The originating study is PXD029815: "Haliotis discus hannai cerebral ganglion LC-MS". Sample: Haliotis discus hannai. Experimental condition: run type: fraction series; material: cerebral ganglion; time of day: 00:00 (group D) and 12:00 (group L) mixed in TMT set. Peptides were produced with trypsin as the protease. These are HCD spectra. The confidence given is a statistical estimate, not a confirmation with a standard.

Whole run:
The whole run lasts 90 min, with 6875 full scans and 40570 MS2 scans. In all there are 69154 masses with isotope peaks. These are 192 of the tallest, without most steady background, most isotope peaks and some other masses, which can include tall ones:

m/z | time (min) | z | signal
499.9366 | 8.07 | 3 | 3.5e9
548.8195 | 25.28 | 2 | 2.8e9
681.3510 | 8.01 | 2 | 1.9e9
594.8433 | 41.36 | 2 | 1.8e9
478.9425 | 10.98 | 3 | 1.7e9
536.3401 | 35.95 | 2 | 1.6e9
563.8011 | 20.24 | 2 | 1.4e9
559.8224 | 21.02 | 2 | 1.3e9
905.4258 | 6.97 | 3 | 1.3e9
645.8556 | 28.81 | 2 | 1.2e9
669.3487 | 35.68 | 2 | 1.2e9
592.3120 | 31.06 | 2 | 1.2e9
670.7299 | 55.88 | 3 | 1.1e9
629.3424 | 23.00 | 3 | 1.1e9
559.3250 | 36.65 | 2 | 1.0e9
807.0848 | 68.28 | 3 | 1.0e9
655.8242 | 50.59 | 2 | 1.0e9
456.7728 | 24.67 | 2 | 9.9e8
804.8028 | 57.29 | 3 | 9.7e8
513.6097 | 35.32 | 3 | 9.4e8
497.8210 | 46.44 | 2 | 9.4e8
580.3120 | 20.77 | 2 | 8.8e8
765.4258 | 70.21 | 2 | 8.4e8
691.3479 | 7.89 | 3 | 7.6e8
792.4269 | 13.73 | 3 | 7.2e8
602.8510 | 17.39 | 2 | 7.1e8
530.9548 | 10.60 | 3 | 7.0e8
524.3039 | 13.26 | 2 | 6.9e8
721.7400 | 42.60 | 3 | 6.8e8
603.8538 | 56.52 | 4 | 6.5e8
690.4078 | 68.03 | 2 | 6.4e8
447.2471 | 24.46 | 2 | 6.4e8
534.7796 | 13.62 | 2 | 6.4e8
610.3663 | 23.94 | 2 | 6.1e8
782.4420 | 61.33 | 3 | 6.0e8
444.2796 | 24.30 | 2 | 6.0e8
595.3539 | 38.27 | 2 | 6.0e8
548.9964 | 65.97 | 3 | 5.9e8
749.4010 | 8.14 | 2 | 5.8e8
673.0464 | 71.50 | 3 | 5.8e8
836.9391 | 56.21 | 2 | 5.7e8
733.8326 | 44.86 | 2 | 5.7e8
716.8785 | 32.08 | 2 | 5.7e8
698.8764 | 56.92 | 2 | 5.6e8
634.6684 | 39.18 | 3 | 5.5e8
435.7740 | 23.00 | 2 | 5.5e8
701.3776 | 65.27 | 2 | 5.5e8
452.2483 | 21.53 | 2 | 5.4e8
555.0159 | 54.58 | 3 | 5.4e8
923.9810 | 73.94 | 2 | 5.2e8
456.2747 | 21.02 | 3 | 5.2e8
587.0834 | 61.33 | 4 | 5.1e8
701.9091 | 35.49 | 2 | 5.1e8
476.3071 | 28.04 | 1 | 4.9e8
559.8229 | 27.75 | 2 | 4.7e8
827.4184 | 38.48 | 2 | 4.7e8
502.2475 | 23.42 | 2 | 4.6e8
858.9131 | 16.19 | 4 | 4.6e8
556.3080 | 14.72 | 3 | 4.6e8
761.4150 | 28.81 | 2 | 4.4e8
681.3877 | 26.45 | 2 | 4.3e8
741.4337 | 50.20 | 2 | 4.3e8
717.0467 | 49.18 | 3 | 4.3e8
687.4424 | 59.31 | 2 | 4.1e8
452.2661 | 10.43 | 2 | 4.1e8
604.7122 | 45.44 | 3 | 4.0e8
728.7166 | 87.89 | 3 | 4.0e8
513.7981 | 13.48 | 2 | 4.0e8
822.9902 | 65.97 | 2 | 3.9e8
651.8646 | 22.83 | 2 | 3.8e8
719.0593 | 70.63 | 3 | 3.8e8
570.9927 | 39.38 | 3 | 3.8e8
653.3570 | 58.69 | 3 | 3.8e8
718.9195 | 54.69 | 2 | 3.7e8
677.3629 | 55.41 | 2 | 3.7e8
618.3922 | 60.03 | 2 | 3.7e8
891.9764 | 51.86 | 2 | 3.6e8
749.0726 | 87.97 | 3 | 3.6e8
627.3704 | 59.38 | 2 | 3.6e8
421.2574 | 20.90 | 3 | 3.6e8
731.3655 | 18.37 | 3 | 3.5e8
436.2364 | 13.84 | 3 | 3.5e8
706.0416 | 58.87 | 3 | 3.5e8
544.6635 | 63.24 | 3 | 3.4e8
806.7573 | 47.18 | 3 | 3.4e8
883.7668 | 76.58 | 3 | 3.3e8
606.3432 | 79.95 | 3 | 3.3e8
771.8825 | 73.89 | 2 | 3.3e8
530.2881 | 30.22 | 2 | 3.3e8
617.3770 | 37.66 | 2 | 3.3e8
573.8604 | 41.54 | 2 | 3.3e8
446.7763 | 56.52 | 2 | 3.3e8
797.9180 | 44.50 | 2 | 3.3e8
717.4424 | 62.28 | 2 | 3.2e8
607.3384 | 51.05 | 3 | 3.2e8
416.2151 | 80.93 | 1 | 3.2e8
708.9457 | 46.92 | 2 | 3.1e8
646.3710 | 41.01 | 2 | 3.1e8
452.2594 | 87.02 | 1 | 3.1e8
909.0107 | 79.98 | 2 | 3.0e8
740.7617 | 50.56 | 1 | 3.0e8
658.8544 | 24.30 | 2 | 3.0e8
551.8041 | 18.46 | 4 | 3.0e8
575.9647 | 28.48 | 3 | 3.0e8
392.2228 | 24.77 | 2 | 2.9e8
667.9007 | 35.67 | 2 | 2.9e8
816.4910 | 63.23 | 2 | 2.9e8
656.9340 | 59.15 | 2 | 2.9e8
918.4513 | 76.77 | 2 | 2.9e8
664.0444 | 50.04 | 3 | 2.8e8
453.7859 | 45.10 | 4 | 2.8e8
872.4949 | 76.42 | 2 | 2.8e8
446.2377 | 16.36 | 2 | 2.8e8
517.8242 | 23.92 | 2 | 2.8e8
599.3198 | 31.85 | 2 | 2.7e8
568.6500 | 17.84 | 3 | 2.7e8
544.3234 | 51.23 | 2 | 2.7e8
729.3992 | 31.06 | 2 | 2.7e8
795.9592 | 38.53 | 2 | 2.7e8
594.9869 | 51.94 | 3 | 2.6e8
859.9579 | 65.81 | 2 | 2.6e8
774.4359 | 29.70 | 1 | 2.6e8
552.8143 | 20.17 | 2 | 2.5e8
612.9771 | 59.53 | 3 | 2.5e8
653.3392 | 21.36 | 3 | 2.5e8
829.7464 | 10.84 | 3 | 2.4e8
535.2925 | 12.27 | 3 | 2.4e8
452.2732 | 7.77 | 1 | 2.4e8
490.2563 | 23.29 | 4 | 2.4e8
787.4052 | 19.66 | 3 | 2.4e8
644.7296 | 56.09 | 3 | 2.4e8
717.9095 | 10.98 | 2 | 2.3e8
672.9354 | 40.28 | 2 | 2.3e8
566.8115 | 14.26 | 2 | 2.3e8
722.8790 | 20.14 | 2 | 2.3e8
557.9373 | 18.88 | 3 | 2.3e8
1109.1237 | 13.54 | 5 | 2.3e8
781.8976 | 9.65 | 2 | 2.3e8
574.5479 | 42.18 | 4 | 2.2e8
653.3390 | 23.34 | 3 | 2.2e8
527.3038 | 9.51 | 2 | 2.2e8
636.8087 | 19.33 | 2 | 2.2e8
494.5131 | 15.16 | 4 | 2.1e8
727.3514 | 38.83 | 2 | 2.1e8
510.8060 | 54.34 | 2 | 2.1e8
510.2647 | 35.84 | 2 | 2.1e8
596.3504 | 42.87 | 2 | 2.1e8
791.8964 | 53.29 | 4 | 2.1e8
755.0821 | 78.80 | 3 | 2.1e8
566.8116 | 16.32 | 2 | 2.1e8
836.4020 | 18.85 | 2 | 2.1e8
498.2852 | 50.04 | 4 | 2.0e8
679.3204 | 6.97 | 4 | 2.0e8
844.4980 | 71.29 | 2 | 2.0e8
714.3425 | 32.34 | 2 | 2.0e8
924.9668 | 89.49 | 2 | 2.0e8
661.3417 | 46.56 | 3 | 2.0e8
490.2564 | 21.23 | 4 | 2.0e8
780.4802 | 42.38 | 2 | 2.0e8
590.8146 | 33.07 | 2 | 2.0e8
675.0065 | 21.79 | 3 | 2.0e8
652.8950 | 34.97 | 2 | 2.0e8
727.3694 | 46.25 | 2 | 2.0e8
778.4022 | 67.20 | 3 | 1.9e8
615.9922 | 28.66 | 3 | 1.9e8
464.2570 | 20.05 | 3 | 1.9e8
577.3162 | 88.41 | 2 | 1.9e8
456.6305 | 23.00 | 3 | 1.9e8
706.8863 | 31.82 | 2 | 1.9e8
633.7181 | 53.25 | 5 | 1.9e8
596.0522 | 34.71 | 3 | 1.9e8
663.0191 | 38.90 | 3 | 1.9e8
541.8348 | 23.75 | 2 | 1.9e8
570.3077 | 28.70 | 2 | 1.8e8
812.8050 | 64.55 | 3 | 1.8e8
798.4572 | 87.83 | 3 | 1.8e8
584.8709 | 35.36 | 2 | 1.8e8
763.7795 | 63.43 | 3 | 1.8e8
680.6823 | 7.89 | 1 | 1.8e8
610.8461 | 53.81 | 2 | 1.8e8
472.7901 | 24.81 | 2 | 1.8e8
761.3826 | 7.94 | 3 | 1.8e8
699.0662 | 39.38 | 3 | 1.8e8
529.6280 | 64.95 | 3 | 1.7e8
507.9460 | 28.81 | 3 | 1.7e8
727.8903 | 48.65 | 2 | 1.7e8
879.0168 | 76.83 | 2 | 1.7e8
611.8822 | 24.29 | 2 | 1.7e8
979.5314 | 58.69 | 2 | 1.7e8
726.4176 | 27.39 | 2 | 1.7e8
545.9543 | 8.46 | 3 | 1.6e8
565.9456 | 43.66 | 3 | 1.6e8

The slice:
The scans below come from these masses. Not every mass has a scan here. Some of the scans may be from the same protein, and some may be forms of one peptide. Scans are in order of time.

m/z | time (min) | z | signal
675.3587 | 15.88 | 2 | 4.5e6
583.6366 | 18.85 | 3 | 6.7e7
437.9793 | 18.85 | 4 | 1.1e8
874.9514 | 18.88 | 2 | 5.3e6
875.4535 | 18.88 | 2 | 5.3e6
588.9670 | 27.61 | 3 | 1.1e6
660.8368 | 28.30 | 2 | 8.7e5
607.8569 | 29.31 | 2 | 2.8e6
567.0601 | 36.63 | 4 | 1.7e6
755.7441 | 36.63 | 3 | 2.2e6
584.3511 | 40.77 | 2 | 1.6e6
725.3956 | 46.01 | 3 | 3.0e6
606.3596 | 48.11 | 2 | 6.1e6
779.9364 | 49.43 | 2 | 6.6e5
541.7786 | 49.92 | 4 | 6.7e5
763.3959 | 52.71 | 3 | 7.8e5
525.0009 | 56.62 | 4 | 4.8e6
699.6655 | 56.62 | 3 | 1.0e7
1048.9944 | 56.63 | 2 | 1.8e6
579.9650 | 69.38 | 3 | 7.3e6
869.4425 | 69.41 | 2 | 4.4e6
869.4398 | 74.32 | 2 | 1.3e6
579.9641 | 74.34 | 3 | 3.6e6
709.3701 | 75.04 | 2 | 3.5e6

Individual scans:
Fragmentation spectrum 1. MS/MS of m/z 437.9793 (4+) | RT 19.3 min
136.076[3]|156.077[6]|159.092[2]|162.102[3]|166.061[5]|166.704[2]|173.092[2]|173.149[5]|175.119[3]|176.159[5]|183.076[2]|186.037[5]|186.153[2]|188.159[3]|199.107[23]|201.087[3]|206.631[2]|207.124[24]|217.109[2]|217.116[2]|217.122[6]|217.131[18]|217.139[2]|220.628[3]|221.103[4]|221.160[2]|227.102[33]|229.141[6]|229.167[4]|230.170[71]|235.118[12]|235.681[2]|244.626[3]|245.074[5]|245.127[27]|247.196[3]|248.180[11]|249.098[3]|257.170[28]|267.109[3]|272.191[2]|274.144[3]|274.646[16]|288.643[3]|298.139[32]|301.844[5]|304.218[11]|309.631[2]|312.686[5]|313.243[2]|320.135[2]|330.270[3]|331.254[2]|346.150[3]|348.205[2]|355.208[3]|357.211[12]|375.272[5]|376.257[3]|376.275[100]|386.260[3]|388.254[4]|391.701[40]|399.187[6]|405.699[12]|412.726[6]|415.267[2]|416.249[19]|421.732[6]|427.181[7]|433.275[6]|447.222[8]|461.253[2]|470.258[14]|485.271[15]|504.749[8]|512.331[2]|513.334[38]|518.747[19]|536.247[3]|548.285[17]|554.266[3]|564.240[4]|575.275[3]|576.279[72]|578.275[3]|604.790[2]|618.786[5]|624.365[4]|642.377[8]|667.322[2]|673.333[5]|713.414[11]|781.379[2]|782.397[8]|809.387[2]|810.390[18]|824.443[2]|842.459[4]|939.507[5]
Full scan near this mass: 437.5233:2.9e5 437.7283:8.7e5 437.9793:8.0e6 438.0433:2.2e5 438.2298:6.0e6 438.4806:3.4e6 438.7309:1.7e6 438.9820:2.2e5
Ions assigned: 159.092 = immonium W, 173.092 = int EA-CO, 183.076 = int EA-H2O, 199.107 = int PE-CO, 201.087 = int EA, 207.124 = int PH-CO, 227.102 = int PE, 230.170 = cleaved tag, 235.118 = int PH, 249.098 = int EH-H2O, 257.170 = y2^2, 267.109 = int EH, 298.139 = int PEA, 312.686 = y3-H2O^2, 348.205 = y4-H2O^2, 357.211 = y4^2, 376.275 = y1, 388.254 = a1, 405.699 = b4^2, 412.726 = y5-H2O^2, 416.249 = b1, 421.732 = y5^2, 427.181 = int PEAE, 461.253 = y6-H2O^2, 470.258 = y6^2, 513.334 = y2, 518.747 = b6^2, 548.285 = a2, 554.266 = b7^2, 564.240 = int PEAEH, 576.279 = b2, 618.786 = b8^2, 624.365 = y3-H2O, 642.377 = y3, 673.333 = b3, 713.414 = y4, 782.397 = a4, 810.390 = b4, 824.443 = y5-H2O, 842.459 = y5, 939.507 = y6
Ranked matches:
- (+229.16)-WC(+57.02)PHPEAEHK(+229.16) (prob. 0.99)

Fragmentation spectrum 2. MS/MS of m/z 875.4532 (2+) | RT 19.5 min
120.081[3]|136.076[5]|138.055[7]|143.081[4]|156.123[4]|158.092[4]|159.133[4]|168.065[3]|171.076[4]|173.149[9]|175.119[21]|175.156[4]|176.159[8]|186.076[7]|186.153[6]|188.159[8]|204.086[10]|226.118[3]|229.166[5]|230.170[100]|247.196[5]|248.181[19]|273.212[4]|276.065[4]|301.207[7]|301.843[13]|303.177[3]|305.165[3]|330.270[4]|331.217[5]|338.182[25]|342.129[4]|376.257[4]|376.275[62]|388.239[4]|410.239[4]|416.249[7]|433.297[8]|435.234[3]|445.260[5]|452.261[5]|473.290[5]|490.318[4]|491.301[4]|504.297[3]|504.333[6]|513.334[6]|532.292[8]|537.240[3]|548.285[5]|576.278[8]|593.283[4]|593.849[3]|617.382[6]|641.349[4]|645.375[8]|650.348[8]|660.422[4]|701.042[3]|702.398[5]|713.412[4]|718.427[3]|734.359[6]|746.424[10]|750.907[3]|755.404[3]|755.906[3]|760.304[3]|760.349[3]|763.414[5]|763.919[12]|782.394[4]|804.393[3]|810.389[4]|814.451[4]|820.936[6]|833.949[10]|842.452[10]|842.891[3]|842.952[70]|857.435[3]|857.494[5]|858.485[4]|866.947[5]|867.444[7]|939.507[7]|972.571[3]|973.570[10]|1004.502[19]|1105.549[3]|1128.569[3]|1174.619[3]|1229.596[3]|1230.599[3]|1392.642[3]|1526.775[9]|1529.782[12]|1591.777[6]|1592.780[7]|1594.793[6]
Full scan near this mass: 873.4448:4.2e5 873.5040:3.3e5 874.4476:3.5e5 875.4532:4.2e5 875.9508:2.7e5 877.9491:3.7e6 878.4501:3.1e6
Ions assigned: 230.170 = cleaved tag, 376.275 = y1, 416.249 = b1, 513.334 = y2, 548.285 = a2, 576.278 = b2, 713.412 = y4, 782.394 = a4, 810.389 = b4, 842.452 = y5, 939.507 = y6
Ranked matches:
- (+229.16)-WC(+57.02)PHPEAEHK(+229.16) selected as M+1 (prob. 0.85)

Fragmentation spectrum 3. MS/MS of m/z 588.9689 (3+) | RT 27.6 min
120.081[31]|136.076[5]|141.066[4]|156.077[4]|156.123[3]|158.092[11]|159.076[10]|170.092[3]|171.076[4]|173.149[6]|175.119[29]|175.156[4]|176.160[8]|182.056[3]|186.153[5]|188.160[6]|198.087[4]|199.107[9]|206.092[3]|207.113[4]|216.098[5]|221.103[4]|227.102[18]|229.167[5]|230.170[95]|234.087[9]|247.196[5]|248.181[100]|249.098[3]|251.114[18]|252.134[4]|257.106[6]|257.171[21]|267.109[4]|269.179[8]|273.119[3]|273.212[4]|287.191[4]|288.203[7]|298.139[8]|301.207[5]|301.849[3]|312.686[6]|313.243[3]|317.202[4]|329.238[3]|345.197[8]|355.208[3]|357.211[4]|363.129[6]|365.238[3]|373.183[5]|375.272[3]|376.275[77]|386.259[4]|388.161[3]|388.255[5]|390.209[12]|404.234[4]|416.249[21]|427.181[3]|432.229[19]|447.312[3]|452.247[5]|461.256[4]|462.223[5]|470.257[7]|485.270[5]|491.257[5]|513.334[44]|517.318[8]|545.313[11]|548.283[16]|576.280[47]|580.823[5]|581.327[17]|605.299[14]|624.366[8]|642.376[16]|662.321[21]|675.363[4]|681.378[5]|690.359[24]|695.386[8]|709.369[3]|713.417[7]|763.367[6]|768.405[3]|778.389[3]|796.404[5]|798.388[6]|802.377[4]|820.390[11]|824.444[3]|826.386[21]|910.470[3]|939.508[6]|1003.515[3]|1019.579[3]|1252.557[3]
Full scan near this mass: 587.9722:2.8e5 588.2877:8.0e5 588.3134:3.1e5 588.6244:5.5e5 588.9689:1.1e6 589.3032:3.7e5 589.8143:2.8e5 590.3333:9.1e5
Compared with scan 1, the neutral mass is about 16.00 Da heavier. Shared peaks include scan 1's y1, y2, y2^2, y3, y4, y4^2, y6 and y6^2. Shifted by that mass: scan 1's b4 to 826.386.
Ions assigned: 230.170 = cleaved tag, 257.171 = y2^2, 298.139 = int PEA, 312.686 = y3-H2O^2, 357.211 = y4^2, 376.275 = y1, 388.255 = a1, 416.249 = b1, 427.181 = int PEAE, 461.256 = y6-H2O^2, 462.223 = b5^2, 470.257 = y6^2, 513.334 = y2, 548.283 = a2, 576.280 = b2, 624.366 = y3-H2O, 642.376 = y3, 713.417 = y4, 798.388 = a4, 824.444 = y5-H2O, 826.386 = b4, 939.508 = y6, 1252.557 = b8
Ranked matches:
- (+229.16)-WC(+57.02)P(+15.99)HPEAEHK(+229.16) (prob. 0.50)
- (+229.16)-WC(+57.02)PH(+15.99)PEAEHK(+229.16) (prob. 0.25)
Localization is not certain.

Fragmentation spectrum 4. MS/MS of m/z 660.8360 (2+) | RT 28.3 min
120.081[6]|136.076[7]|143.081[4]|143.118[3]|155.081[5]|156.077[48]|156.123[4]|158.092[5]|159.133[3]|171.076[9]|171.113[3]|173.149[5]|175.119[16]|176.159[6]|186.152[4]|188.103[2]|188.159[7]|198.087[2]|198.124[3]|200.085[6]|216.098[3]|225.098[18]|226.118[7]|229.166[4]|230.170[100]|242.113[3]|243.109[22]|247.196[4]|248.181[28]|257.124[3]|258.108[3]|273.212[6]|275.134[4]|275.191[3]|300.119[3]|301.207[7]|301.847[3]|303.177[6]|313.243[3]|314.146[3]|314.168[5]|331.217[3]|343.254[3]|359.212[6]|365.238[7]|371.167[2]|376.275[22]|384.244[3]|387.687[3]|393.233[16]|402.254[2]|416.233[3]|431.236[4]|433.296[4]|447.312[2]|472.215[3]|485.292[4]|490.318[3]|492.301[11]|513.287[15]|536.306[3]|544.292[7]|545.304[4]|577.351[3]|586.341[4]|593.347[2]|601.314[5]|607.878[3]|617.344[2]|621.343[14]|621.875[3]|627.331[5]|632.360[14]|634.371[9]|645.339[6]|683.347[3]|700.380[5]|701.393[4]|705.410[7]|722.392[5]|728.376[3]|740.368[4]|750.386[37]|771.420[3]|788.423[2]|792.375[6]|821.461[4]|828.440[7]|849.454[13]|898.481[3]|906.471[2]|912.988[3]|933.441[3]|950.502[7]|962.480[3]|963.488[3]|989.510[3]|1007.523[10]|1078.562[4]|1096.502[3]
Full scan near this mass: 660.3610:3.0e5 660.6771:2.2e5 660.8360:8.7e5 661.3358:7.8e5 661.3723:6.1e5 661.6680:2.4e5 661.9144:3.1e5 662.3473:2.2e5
Ions assigned: 136.076 = immonium Y, 156.077 = y1, 198.087 = int GAS-H2O, 216.098 = int GAS, 225.098 = y2-H2O, 230.170 = cleaved tag, 243.109 = y2, 314.146 = y3, 365.238 = a1, 371.167 = y4, 393.233 = b1, 472.215 = y5, 492.301 = b2, 593.347 = a3, 621.343 = b3, 722.392 = a4, 750.386 = b4, 821.461 = a5, 849.454 = b5, 950.502 = b6, 989.510 = b7-H2O, 1007.523 = b7, 1078.562 = b8
Ranked matches:
- (+229.16)-YVEEVTGASH (prob. 0.99)

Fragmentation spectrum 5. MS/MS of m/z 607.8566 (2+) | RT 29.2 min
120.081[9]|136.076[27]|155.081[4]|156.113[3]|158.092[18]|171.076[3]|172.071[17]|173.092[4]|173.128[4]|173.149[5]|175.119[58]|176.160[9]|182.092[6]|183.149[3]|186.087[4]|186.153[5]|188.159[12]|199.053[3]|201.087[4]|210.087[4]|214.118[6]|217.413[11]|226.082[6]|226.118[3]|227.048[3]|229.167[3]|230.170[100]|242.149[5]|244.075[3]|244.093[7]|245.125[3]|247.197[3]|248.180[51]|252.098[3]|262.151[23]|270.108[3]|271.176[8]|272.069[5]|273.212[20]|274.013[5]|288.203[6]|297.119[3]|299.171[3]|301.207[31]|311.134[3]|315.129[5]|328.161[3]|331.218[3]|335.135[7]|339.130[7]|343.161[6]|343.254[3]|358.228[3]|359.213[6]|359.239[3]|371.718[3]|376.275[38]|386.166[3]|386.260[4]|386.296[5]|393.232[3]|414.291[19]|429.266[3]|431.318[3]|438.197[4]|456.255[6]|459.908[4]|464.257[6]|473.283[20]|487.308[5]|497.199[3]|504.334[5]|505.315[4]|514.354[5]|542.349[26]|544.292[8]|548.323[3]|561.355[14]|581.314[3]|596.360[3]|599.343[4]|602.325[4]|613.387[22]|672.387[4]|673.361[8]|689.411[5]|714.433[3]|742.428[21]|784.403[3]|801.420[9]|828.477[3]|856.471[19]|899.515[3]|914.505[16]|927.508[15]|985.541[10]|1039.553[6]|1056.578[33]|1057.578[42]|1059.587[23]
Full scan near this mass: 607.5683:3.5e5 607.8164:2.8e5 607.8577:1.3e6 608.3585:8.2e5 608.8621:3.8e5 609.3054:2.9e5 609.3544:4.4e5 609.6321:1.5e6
Ions assigned: 158.092 = y1-NH3, 175.119 = y1, 230.170 = cleaved tag, 271.176 = y2-NH3, 273.212 = a1, 288.203 = y2, 297.119 = int AEN-H2O, 299.171 = int NAL, 301.207 = b1, 315.129 = int AEN, 359.239 = y3, 386.166 = int AENA, 386.296 = a2, 414.291 = b2, 456.255 = y4-NH3, 473.283 = y4, 514.354 = a3, 542.349 = b3, 596.360 = b4-NH3, 599.343 = precursor-NH3^2, 602.325 = y5, 613.387 = b4, 673.361 = y6, 714.433 = a5, 742.428 = b5, 801.420 = y7, 828.477 = a6, 856.471 = b6, 899.515 = a7, 914.505 = y8, 927.508 = b7
Ranked matches:
- (+229.16)-ALQAENALR (prob. 0.99)

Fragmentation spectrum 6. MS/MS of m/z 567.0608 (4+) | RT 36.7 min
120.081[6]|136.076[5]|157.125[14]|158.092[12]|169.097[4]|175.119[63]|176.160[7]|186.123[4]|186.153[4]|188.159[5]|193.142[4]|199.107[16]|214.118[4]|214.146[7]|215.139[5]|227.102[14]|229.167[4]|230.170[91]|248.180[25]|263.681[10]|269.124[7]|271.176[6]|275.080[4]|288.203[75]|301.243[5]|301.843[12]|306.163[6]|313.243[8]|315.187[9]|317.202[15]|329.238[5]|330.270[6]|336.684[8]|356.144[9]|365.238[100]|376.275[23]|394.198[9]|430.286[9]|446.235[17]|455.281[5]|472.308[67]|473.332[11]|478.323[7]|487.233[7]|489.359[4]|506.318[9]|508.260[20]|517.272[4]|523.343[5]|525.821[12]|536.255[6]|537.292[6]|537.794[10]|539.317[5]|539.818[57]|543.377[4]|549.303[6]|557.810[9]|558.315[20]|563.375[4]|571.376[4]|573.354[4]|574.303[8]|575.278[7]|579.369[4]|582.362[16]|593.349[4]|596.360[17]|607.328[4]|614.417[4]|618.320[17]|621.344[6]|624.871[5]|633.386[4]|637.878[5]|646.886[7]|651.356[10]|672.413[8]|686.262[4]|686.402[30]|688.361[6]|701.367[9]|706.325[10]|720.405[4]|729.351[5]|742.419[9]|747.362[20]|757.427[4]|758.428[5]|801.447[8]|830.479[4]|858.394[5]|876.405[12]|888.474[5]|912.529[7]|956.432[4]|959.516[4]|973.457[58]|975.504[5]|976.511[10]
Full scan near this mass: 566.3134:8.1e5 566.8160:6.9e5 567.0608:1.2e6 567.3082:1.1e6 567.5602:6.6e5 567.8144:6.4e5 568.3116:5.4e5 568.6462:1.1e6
Ions assigned: 136.076 = immonium Y, 158.092 = y1-NH3, 175.119 = y1, 230.170 = cleaved tag, 271.176 = y2-NH3, 288.203 = y2, 356.144 = int PEE, 487.233 = y8^2, 517.272 = y4, 539.818 = b5^2, 596.360 = b6^2, 618.320 = y5, 637.878 = b7-H2O^2, 646.886 = b7^2, 686.262 = int PEETND, 686.402 = b8-H2O^2, 729.351 = y6-H2O, 747.362 = y6, 858.394 = y7-H2O, 876.405 = y7, 956.432 = y8-NH3, 973.457 = y8
Ranked matches:
- (+229.16)-K(+229.16)NVDYLTPEETNDLR (prob. 0.99)

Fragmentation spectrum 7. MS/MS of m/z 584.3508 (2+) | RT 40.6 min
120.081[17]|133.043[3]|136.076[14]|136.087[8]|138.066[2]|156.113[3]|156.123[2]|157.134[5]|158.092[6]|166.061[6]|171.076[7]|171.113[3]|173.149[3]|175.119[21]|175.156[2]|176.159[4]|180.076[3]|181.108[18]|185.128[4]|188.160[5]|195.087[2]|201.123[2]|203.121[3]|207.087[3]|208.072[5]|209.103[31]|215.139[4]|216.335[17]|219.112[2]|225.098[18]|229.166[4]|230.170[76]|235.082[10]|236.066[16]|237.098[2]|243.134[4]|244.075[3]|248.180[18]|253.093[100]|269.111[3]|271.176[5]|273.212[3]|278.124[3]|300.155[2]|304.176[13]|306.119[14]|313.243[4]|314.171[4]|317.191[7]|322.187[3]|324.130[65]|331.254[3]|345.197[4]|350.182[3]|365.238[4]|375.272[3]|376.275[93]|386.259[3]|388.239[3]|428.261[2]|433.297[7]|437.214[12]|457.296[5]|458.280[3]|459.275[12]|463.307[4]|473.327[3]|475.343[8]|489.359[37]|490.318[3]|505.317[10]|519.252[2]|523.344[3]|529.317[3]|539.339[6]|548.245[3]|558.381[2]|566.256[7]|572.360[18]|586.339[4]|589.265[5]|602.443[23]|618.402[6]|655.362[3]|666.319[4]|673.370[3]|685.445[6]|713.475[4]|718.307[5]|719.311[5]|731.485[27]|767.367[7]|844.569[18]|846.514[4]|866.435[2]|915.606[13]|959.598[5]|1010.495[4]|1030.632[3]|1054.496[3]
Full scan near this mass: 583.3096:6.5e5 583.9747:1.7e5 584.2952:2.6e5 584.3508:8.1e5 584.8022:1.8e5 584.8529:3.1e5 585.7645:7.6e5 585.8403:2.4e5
Ions assigned: 181.108 = a2, 209.103 = b2, 219.112 = b4^2, 230.170 = cleaved tag, 300.155 = int ALD, 304.176 = b3-H2O, 322.187 = b3, 376.275 = y1, 437.214 = b4, 505.317 = y2, 618.402 = y3, 713.475 = y4-H2O, 731.485 = y4, 846.514 = y5, 959.598 = y6, 1030.632 = y7
Ranked matches:
- HALDLLEK(+229.16) (prob. 0.99)

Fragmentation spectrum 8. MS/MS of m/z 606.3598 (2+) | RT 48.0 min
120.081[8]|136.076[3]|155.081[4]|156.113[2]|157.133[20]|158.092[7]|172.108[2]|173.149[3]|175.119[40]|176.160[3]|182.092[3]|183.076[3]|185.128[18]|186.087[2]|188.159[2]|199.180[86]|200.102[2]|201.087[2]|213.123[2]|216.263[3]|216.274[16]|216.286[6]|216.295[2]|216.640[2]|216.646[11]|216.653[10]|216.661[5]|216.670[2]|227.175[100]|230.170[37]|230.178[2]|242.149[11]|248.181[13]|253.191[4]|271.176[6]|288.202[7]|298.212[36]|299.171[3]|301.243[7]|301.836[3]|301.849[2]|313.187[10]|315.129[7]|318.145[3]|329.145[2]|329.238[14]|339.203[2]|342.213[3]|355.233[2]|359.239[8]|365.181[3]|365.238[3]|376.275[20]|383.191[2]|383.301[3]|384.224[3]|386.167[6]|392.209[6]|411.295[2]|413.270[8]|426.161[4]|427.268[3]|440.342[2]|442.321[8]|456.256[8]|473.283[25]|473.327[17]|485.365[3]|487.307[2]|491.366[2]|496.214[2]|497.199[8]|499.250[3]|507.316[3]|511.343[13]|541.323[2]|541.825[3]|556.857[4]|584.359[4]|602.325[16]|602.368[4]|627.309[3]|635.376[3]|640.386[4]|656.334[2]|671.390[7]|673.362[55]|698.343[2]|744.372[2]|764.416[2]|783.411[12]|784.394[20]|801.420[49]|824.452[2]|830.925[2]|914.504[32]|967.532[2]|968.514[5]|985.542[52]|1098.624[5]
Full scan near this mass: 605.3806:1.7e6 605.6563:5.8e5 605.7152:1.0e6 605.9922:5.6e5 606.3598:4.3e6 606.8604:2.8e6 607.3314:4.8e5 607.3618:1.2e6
Against scan 5, this peptide measures about 2.99 Da lighter. The peaks in common include scan 5's y1, y2, y3, y4, y5, y6, y7 and y8. Moved by the same mass: scan 5's b1 to 298.212 (b3 here), b2 to 411.295 (b4 here).
Ions assigned: 157.133 = int LA-CO, 158.092 = y1-NH3, 172.108 = int QA-CO, 175.119 = y1, 183.076 = int AE-H2O, 185.128 = int LA, 186.087 = int NA, 199.180 = a2, 200.102 = int QA, 201.087 = int AE, 227.175 = b2, 242.149 = int LQ, 271.176 = y2-NH3, 288.202 = y2, 298.212 = b3, 299.171 = int NAL, 313.187 = int ALQ, 315.129 = int AEN, 329.145 = int QAE, 342.213 = y3-NH3, 359.239 = y3, 383.301 = a4, 384.224 = int ALQA, 386.167 = int AENA, 392.209 = y7-H2O^2, 411.295 = b4, 456.256 = y4-NH3, 473.283 = y4, 602.325 = y5, 656.334 = y6-NH3, 673.362 = y6, 783.411 = y7-H2O, 784.394 = y7-NH3, 801.420 = y7, 914.504 = y8, 967.532 = y9-H2O, 968.514 = y9-NH3, 985.542 = y9, 1098.624 = y10
Ranked matches:
- LLALQAENALR (prob. 0.99)

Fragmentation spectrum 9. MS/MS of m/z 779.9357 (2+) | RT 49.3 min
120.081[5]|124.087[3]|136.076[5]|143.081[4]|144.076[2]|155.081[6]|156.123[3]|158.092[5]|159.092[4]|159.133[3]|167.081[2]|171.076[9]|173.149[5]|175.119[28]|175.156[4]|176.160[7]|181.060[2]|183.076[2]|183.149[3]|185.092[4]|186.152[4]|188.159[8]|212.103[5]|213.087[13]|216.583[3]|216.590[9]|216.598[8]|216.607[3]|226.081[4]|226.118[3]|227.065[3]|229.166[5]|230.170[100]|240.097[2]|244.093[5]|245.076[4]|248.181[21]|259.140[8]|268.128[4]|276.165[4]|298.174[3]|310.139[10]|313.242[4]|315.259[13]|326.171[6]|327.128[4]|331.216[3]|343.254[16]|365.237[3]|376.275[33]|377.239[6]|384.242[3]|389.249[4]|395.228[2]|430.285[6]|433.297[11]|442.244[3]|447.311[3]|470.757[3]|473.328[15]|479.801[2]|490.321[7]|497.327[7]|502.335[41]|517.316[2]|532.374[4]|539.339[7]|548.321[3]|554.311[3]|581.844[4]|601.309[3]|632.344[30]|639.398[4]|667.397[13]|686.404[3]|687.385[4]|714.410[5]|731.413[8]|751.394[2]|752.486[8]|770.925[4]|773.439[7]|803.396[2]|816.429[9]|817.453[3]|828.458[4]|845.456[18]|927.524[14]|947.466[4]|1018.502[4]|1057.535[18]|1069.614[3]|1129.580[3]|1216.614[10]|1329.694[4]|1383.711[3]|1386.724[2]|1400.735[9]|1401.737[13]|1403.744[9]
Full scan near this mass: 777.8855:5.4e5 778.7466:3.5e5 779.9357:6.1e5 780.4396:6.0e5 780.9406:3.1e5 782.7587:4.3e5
Ions assigned: 158.092 = y1-NH3, 175.119 = y1, 230.170 = cleaved tag, 259.140 = y2-NH3, 276.165 = y2, 315.259 = a1, 326.171 = int PDI, 327.128 = int NPD, 343.254 = b1, 389.249 = y3, 430.285 = b2, 502.335 = y4, 517.316 = b3, 632.344 = b4, 714.410 = y6, 731.413 = b5, 770.925 = precursor-H2O^2, 828.458 = y7, 845.456 = b6, 927.524 = y8, 1057.535 = b8, 1129.580 = y10, 1216.614 = y11
Ranked matches:
- (+229.16)-LSSDVNPDIITR (prob. 0.99)

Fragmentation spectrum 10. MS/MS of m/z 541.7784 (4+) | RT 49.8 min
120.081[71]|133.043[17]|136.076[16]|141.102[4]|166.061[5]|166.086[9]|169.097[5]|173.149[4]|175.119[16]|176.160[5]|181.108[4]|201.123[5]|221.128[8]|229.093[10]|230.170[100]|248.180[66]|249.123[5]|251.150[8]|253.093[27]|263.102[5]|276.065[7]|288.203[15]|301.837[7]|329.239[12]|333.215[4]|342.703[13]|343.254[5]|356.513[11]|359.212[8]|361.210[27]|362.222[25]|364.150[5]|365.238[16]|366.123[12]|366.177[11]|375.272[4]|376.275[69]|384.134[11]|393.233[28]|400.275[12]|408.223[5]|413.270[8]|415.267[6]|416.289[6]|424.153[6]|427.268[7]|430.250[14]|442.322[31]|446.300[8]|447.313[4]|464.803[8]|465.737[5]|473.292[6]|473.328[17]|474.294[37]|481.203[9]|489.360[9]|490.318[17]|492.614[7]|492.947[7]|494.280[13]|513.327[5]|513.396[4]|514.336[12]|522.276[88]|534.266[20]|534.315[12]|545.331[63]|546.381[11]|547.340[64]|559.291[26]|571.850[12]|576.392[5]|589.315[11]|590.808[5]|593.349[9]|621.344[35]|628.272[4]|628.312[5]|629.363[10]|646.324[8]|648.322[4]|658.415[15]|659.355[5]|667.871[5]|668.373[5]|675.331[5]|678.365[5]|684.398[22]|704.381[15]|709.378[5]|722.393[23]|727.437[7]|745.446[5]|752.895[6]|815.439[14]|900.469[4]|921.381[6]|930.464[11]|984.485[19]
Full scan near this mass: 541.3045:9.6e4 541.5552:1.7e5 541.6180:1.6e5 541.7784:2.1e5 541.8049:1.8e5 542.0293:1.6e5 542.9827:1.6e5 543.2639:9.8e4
Ions assigned: 120.081 = immonium F, 136.076 = immonium Y, 230.170 = cleaved tag, 342.703 = y4^2, 356.513 = y7^3, 364.150 = int TFD, 365.238 = a1, 366.177 = int DIH, 376.275 = y1, 384.134 = int HDM, 393.233 = b1, 408.223 = y5^2, 465.737 = y6^2, 473.292 = y2-NH3, 481.203 = int DIHD, 490.318 = y2, 494.280 = a2, 522.276 = b2, 534.266 = y7^2, 547.340 = y3, 590.808 = y8^2, 593.349 = a3, 621.344 = b3, 648.322 = y9^2, 675.331 = b9^2, 684.398 = y4, 704.381 = b4-H2O, 722.393 = b4, 815.439 = y5, 930.464 = y6, 984.485 = b6
Ranked matches:
- (+229.16)-YEVTFDIHDMHGNK(+229.16) (prob. 0.99)

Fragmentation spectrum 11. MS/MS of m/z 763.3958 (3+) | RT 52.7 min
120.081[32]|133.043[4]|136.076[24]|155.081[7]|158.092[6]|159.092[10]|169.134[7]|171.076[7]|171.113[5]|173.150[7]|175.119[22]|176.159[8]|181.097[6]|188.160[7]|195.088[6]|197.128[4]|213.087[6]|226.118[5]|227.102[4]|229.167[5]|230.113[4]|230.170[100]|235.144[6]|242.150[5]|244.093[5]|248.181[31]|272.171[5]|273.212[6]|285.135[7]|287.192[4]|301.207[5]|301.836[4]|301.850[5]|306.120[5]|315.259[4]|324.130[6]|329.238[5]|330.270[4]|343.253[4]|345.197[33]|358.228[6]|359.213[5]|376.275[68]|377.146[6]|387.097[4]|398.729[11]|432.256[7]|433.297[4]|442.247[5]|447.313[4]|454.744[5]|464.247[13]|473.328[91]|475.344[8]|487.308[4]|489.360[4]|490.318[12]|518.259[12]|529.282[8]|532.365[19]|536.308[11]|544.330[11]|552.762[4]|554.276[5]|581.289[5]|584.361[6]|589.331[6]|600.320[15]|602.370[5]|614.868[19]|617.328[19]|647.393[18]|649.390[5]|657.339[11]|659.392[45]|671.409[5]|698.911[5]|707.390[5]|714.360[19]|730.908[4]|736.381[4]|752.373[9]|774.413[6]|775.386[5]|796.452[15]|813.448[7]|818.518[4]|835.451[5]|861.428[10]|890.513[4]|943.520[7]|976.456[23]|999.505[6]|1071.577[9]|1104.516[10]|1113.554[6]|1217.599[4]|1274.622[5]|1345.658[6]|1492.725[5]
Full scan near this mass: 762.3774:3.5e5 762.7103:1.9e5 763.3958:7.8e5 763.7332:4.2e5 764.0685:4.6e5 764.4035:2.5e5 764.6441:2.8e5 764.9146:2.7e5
Ions assigned: 120.081 = immonium F, 171.113 = int LG, 195.088 = int HG, 227.102 = int EP, 230.170 = cleaved tag, 242.150 = int QL, 244.093 = int N(+0.98)Q, 285.135 = int FH, 306.120 = int HGE-H2O, 324.130 = int HGE, 345.197 = b1, 376.275 = y1, 377.146 = int GGFN(+0.98), 398.729 = y5^2, 442.247 = b2, 473.328 = y2, 529.282 = b3, 584.361 = y3-H2O, 600.320 = b4, 602.370 = y3, 657.339 = b5, 659.392 = y4, 714.360 = b6, 796.452 = y5, 861.428 = b7, 943.520 = y6, 976.456 = b8, 1071.577 = y8, 1104.516 = b9, 1217.599 = b10, 1274.622 = b11, 1345.658 = b12, 1492.725 = b13
Ranked matches:
- (+229.16)-DPSAGGFN(+0.98)QLGAFHGEPK(+229.16) (prob. 0.98)

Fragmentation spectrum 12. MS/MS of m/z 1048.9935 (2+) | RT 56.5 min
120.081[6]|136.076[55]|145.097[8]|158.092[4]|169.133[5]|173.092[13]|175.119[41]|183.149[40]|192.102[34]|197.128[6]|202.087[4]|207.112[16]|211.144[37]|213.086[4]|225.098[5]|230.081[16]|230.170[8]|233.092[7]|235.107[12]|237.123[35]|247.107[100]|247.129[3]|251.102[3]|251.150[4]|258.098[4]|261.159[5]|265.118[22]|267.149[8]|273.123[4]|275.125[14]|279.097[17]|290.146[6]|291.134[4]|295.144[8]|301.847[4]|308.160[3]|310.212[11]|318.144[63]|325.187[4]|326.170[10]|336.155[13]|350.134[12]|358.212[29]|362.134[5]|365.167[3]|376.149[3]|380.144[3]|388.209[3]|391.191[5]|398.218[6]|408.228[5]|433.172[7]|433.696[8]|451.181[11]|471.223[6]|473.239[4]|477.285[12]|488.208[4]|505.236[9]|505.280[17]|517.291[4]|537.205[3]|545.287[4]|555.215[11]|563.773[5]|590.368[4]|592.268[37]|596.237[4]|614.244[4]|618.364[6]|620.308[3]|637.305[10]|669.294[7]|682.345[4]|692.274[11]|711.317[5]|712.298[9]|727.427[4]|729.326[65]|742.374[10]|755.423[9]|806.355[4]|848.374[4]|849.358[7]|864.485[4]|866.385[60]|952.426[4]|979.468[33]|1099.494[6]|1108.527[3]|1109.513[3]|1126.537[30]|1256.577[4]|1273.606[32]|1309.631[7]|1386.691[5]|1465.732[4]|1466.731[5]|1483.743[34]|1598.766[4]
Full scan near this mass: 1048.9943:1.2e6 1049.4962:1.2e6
Ions assigned: 120.081 = immonium F, 136.076 = immonium Y, 145.097 = int TA-CO, 158.092 = y1-NH3, 173.092 = int TA, 175.119 = y1, 183.149 = int PI-CO, 207.112 = int AY-CO, 211.144 = int PI, 213.086 = int DP, 225.098 = int HS, 235.107 = int AY, 237.123 = a2, 247.107 = b2-H2O, 247.129 = int HH-CO, 251.102 = int YD-CO, 251.150 = int LH, 261.159 = int IF, 265.118 = b2, 267.149 = int FF-CO, 275.125 = int HH, 279.097 = int YD, 290.146 = y2, 295.144 = int FF, 308.160 = a3, 318.144 = b3-H2O, 326.170 = int DPI, 336.155 = b3, 350.134 = int AYD, 358.212 = int PIF, 376.149 = int YDP, 388.209 = int LHH, 391.191 = y3, 398.218 = int FLH, 408.228 = int IFF, 451.181 = int TAYD, 473.239 = int DPIF, 488.208 = y4-NH3, 505.236 = y4, 505.280 = int PIFF, 545.287 = int FFLH, 563.773 = y9^2, 592.268 = y5, 596.237 = b5-H2O, 614.244 = b5, 618.364 = int PIFFL, 637.305 = y10^2, 711.317 = y6-H2O, 712.298 = y6-NH3, 729.326 = y6, 742.374 = y12^2, 755.423 = int PIFFLH, 848.374 = y7-H2O, 849.358 = y7-NH3, 866.385 = y7, 979.468 = y8, 1108.527 = y9-H2O, 1109.513 = y9-NH3, 1126.537 = y9, 1256.577 = y10-NH3, 1273.606 = y10, 1386.691 = y11, 1465.732 = y12-H2O, 1466.731 = y12-H2O 13C, 1483.743 = y12, 1598.766 = y13
Ranked matches:
- YTAYDPIFFLHHSNTDR (prob. 0.99)

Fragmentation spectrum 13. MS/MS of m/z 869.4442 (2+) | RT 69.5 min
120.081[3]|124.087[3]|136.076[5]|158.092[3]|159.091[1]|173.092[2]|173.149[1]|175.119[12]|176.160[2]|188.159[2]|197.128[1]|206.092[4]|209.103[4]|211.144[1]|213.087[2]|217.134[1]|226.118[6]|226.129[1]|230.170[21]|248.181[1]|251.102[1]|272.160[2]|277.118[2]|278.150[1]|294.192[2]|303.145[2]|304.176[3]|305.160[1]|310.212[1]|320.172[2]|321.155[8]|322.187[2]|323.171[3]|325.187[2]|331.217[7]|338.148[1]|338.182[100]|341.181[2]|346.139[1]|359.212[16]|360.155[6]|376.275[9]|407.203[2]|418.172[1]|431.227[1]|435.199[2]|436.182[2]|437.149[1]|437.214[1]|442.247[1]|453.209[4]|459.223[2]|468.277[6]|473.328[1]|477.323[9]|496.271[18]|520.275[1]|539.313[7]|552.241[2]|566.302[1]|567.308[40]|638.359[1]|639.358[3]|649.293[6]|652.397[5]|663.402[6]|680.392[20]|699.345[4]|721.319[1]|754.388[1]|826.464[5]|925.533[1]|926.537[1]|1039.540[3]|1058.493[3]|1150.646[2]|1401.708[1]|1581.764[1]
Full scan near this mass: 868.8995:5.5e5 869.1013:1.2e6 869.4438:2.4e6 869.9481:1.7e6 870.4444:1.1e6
Ions assigned: 120.081 = immonium F, 136.076 = immonium Y, 158.092 = y1-NH3, 175.119 = y1, 209.103 = int HA, 211.144 = int IP, 230.170 = cleaved tag, 320.172 = y2-H2O, 321.155 = y2-NH3, 322.187 = int HAI, 331.217 = a1, 338.182 = y2, 359.212 = b1, 360.155 = int PFD, 435.199 = y3-H2O, 436.182 = y3-NH3, 453.209 = y3, 459.223 = int PFDV, 468.277 = a2, 496.271 = b2, 520.275 = b7^2, 539.313 = a3, 567.308 = b3, 652.397 = a4, 680.392 = b4, 699.345 = y5, 721.319 = int PFDVFN(+0.98), 1039.540 = b7, 1058.493 = y8
Ranked matches:
- (+229.16)-EHAIPFDVFN(+0.98)YR (prob. 0.99)

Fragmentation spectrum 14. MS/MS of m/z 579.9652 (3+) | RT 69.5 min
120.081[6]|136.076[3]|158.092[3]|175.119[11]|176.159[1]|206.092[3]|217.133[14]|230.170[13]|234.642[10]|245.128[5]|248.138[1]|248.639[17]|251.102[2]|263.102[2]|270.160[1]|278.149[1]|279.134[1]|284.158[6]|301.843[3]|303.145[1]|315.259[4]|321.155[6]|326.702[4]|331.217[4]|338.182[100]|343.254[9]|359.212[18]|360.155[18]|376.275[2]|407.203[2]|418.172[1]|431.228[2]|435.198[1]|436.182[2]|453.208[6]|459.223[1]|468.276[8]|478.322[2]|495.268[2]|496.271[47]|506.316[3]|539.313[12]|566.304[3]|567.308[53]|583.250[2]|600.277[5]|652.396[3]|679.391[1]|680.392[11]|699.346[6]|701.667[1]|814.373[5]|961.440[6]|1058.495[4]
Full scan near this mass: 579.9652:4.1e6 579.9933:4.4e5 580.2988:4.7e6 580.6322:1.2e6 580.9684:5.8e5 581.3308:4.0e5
The same neutral mass as scan 13, in a different charge state and at about the same time. Shared peaks include that scan's b2, b3, b4, y1, y2, y3, y5 and y8.
Ions assigned: 120.081 = immonium F, 136.076 = immonium Y, 158.092 = y1-NH3, 175.119 = y1, 217.133 = int PF-CO, 230.170 = cleaved tag, 245.128 = int PF, 248.639 = b2^2, 263.102 = int FD, 284.158 = b3^2, 321.155 = y2-NH3, 331.217 = a1, 338.182 = y2, 359.212 = b1, 360.155 = int PFD, 435.198 = y3-H2O, 436.182 = y3-NH3, 453.208 = y3, 459.223 = int PFDV, 468.276 = a2, 496.271 = b2, 539.313 = a3, 567.308 = b3, 583.250 = y4-NH3, 600.277 = y4, 652.396 = a4, 680.392 = b4, 699.346 = y5, 814.373 = y6, 961.440 = y7, 1058.495 = y8
Ranked matches:
- (+229.16)-EHAIPFDVFN(+0.98)YR (prob. 0.99)

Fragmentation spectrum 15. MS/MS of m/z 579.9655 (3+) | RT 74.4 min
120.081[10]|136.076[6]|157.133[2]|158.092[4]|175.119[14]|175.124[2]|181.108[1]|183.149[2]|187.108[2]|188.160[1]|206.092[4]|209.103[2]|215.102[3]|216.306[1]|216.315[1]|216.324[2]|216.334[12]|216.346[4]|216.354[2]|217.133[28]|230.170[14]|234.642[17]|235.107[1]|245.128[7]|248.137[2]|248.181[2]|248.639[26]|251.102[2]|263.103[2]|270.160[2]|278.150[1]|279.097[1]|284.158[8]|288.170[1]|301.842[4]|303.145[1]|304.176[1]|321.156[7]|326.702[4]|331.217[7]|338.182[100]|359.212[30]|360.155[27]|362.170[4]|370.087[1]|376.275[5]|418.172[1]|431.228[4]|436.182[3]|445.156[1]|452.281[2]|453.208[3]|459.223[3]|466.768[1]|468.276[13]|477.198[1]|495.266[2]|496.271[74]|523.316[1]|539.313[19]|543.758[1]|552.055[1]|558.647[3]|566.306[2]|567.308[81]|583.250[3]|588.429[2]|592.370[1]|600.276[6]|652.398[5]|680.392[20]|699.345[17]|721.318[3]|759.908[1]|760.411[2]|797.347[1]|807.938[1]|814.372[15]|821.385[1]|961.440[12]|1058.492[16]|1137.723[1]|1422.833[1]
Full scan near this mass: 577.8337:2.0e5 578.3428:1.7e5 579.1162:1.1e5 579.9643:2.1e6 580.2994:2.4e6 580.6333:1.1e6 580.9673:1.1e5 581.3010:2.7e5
The same neutral mass as scan 13, at another charge, but 5 min later. Recurring here: that scan's b2, b3, b4, y1, y2, y3, y5 and y8.
Ions assigned: 120.081 = immonium F, 136.076 = immonium Y, 158.092 = y1-NH3, 175.119 = y1, 181.108 = int HA-CO, 187.108 = int DV-CO, 209.103 = int HA, 215.102 = int DV, 217.133 = int PF-CO, 230.170 = cleaved tag, 235.107 = int FD-CO, 245.128 = int PF, 248.639 = b2^2, 251.102 = int N(+0.98)Y-CO, 263.103 = int FD, 279.097 = int N(+0.98)Y, 284.158 = b3^2, 321.156 = y2-NH3, 331.217 = a1, 338.182 = y2, 359.212 = b1, 360.155 = int PFD, 362.170 = int FDV, 436.182 = y3-NH3, 453.208 = y3, 459.223 = int PFDV, 468.276 = a2, 477.198 = int DVFN(+0.98), 496.271 = b2, 539.313 = a3, 567.308 = b3, 583.250 = y4-NH3, 600.276 = y4, 652.398 = a4, 680.392 = b4, 699.345 = y5, 721.318 = int PFDVFN(+0.98), 797.347 = y6-NH3, 814.372 = y6, 961.440 = y7, 1058.492 = y8
Ranked matches:
- (+229.16)-EHAIPFDVFN(+0.98)YR (prob. 0.99)

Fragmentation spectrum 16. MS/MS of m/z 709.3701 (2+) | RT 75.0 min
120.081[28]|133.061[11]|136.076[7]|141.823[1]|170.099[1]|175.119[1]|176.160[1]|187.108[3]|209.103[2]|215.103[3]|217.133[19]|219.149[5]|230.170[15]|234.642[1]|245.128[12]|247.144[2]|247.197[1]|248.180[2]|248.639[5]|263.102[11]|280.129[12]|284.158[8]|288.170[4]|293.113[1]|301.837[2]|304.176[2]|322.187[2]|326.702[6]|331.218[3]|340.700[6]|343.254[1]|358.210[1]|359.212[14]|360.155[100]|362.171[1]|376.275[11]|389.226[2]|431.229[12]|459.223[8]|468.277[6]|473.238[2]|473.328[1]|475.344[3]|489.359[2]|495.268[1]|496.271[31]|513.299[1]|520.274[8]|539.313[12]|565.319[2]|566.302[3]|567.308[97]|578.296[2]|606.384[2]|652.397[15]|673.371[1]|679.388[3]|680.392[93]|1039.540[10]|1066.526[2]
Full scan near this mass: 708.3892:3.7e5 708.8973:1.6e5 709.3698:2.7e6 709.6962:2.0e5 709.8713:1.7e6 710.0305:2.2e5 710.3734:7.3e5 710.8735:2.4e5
Compared with scan 14, this peptide measures about 320.15 Da lighter. The peaks in common include scan 14's b1, b2, b3 and b4. Shifted by that mass: that scan's y3 to 133.061 (y1 here), y4 to 280.129 (y2 here).
Ions assigned: 120.081 = immonium F, 133.061 = y1, 187.108 = int DV-CO, 209.103 = int HA, 215.103 = int DV, 217.133 = int PF-CO, 219.149 = int VF-CO, 230.170 = cleaved tag, 245.128 = int PF, 247.144 = int VF, 263.102 = y2-NH3, 280.129 = y2, 322.187 = int HAI, 331.218 = a1, 358.210 = int IPF, 359.212 = b1, 360.155 = int PFD, 362.171 = y3-NH3, 389.226 = b5^2, 459.223 = int PFDV, 468.277 = a2, 473.238 = int IPFD, 496.271 = b2, 520.274 = b7^2, 539.313 = a3, 567.308 = b3, 652.397 = a4, 680.392 = b4, 1039.540 = b7
Ranked matches:
- (+229.16)-EHAIPFDVFN (prob. 0.99)

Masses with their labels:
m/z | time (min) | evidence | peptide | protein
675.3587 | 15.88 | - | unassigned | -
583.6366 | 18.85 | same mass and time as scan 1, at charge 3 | (+229.16)-WC(+57.02)PHPEAEHK(+229.16) | Hemocyanin type 1 (A0A7R6RYX0)
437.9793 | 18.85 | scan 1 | (+229.16)-WC(+57.02)PHPEAEHK(+229.16) | Hemocyanin type 1 (A0A7R6RYX0)
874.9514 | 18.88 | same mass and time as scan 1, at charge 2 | (+229.16)-WC(+57.02)PHPEAEHK(+229.16) | Hemocyanin type 1 (A0A7R6RYX0)
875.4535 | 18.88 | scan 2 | (+229.16)-WC(+57.02)PHPEAEHK(+229.16) selected as M+1 | Hemocyanin type 1 (A0A7R6RYX0)
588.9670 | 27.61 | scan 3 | (+229.16)-WC(+57.02)P(+15.99)HPEAEHK(+229.16) (uncertain) | Hemocyanin type 1 (A0A7R6RYX0), if the peptide is right
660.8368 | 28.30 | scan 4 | (+229.16)-YVEEVTGASH | Hemocyanin type 1 (A0A7R6RYX0)
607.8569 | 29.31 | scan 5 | (+229.16)-ALQAENALR | Hemocyanin type 1 (A0A7R6RYX0)
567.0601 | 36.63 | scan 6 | (+229.16)-K(+229.16)NVDYLTPEETNDLR | Hemocyanin type 1 (A0A7R6RYX0)
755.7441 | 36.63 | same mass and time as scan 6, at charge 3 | (+229.16)-K(+229.16)NVDYLTPEETNDLR | Hemocyanin type 1 (A0A7R6RYX0)
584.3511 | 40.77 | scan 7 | HALDLLEK(+229.16) | Hemocyanin type 1 (A0A7R6RYX0)
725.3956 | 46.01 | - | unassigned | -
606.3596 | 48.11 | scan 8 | LLALQAENALR | Hemocyanin type 1 (A0A7R6RYX0)
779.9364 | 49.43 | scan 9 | (+229.16)-LSSDVNPDIITR | Hemocyanin type 1 (A0A7R6RYX0)
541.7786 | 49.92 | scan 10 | (+229.16)-YEVTFDIHDMHGNK(+229.16) | Hemocyanin type 1 (A0A7R6RYX0)
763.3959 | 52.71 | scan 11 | (+229.16)-DPSAGGFN(+0.98)QLGAFHGEPK(+229.16) | Hemocyanin type 1 (A0A7R6RYX0)
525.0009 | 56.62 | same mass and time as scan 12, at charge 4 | YTAYDPIFFLHHSNTDR | Hemocyanin type 1 (A0A7R6RYX0)
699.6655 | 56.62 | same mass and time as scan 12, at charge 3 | YTAYDPIFFLHHSNTDR | Hemocyanin type 1 (A0A7R6RYX0)
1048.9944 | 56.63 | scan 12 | YTAYDPIFFLHHSNTDR | Hemocyanin type 1 (A0A7R6RYX0)
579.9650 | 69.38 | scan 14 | (+229.16)-EHAIPFDVFN(+0.98)YR | Hemocyanin type 1 (A0A7R6RYX0)
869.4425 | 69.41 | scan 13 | (+229.16)-EHAIPFDVFN(+0.98)YR | Hemocyanin type 1 (A0A7R6RYX0)
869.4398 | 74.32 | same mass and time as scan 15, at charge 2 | (+229.16)-EHAIPFDVFN(+0.98)YR | Hemocyanin type 1 (A0A7R6RYX0)
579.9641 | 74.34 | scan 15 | (+229.16)-EHAIPFDVFN(+0.98)YR | Hemocyanin type 1 (A0A7R6RYX0)
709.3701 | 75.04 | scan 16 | (+229.16)-EHAIPFDVFN | Hemocyanin type 1 (A0A7R6RYX0)

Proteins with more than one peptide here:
- Scans 1, 2, 4, 5, 6, 7, 8, 9, 10, 11, 12, 13, 14, 15 and 16: 12 peptides of Hemocyanin type 1 (A0A7R6RYX0, Haliotis discus). These scans cover residues 813-826, 857-907, 924-934, 1052-1068, 1103-1126 and 1265-1274 of its 3420 residues. Scan 3 may belong here too.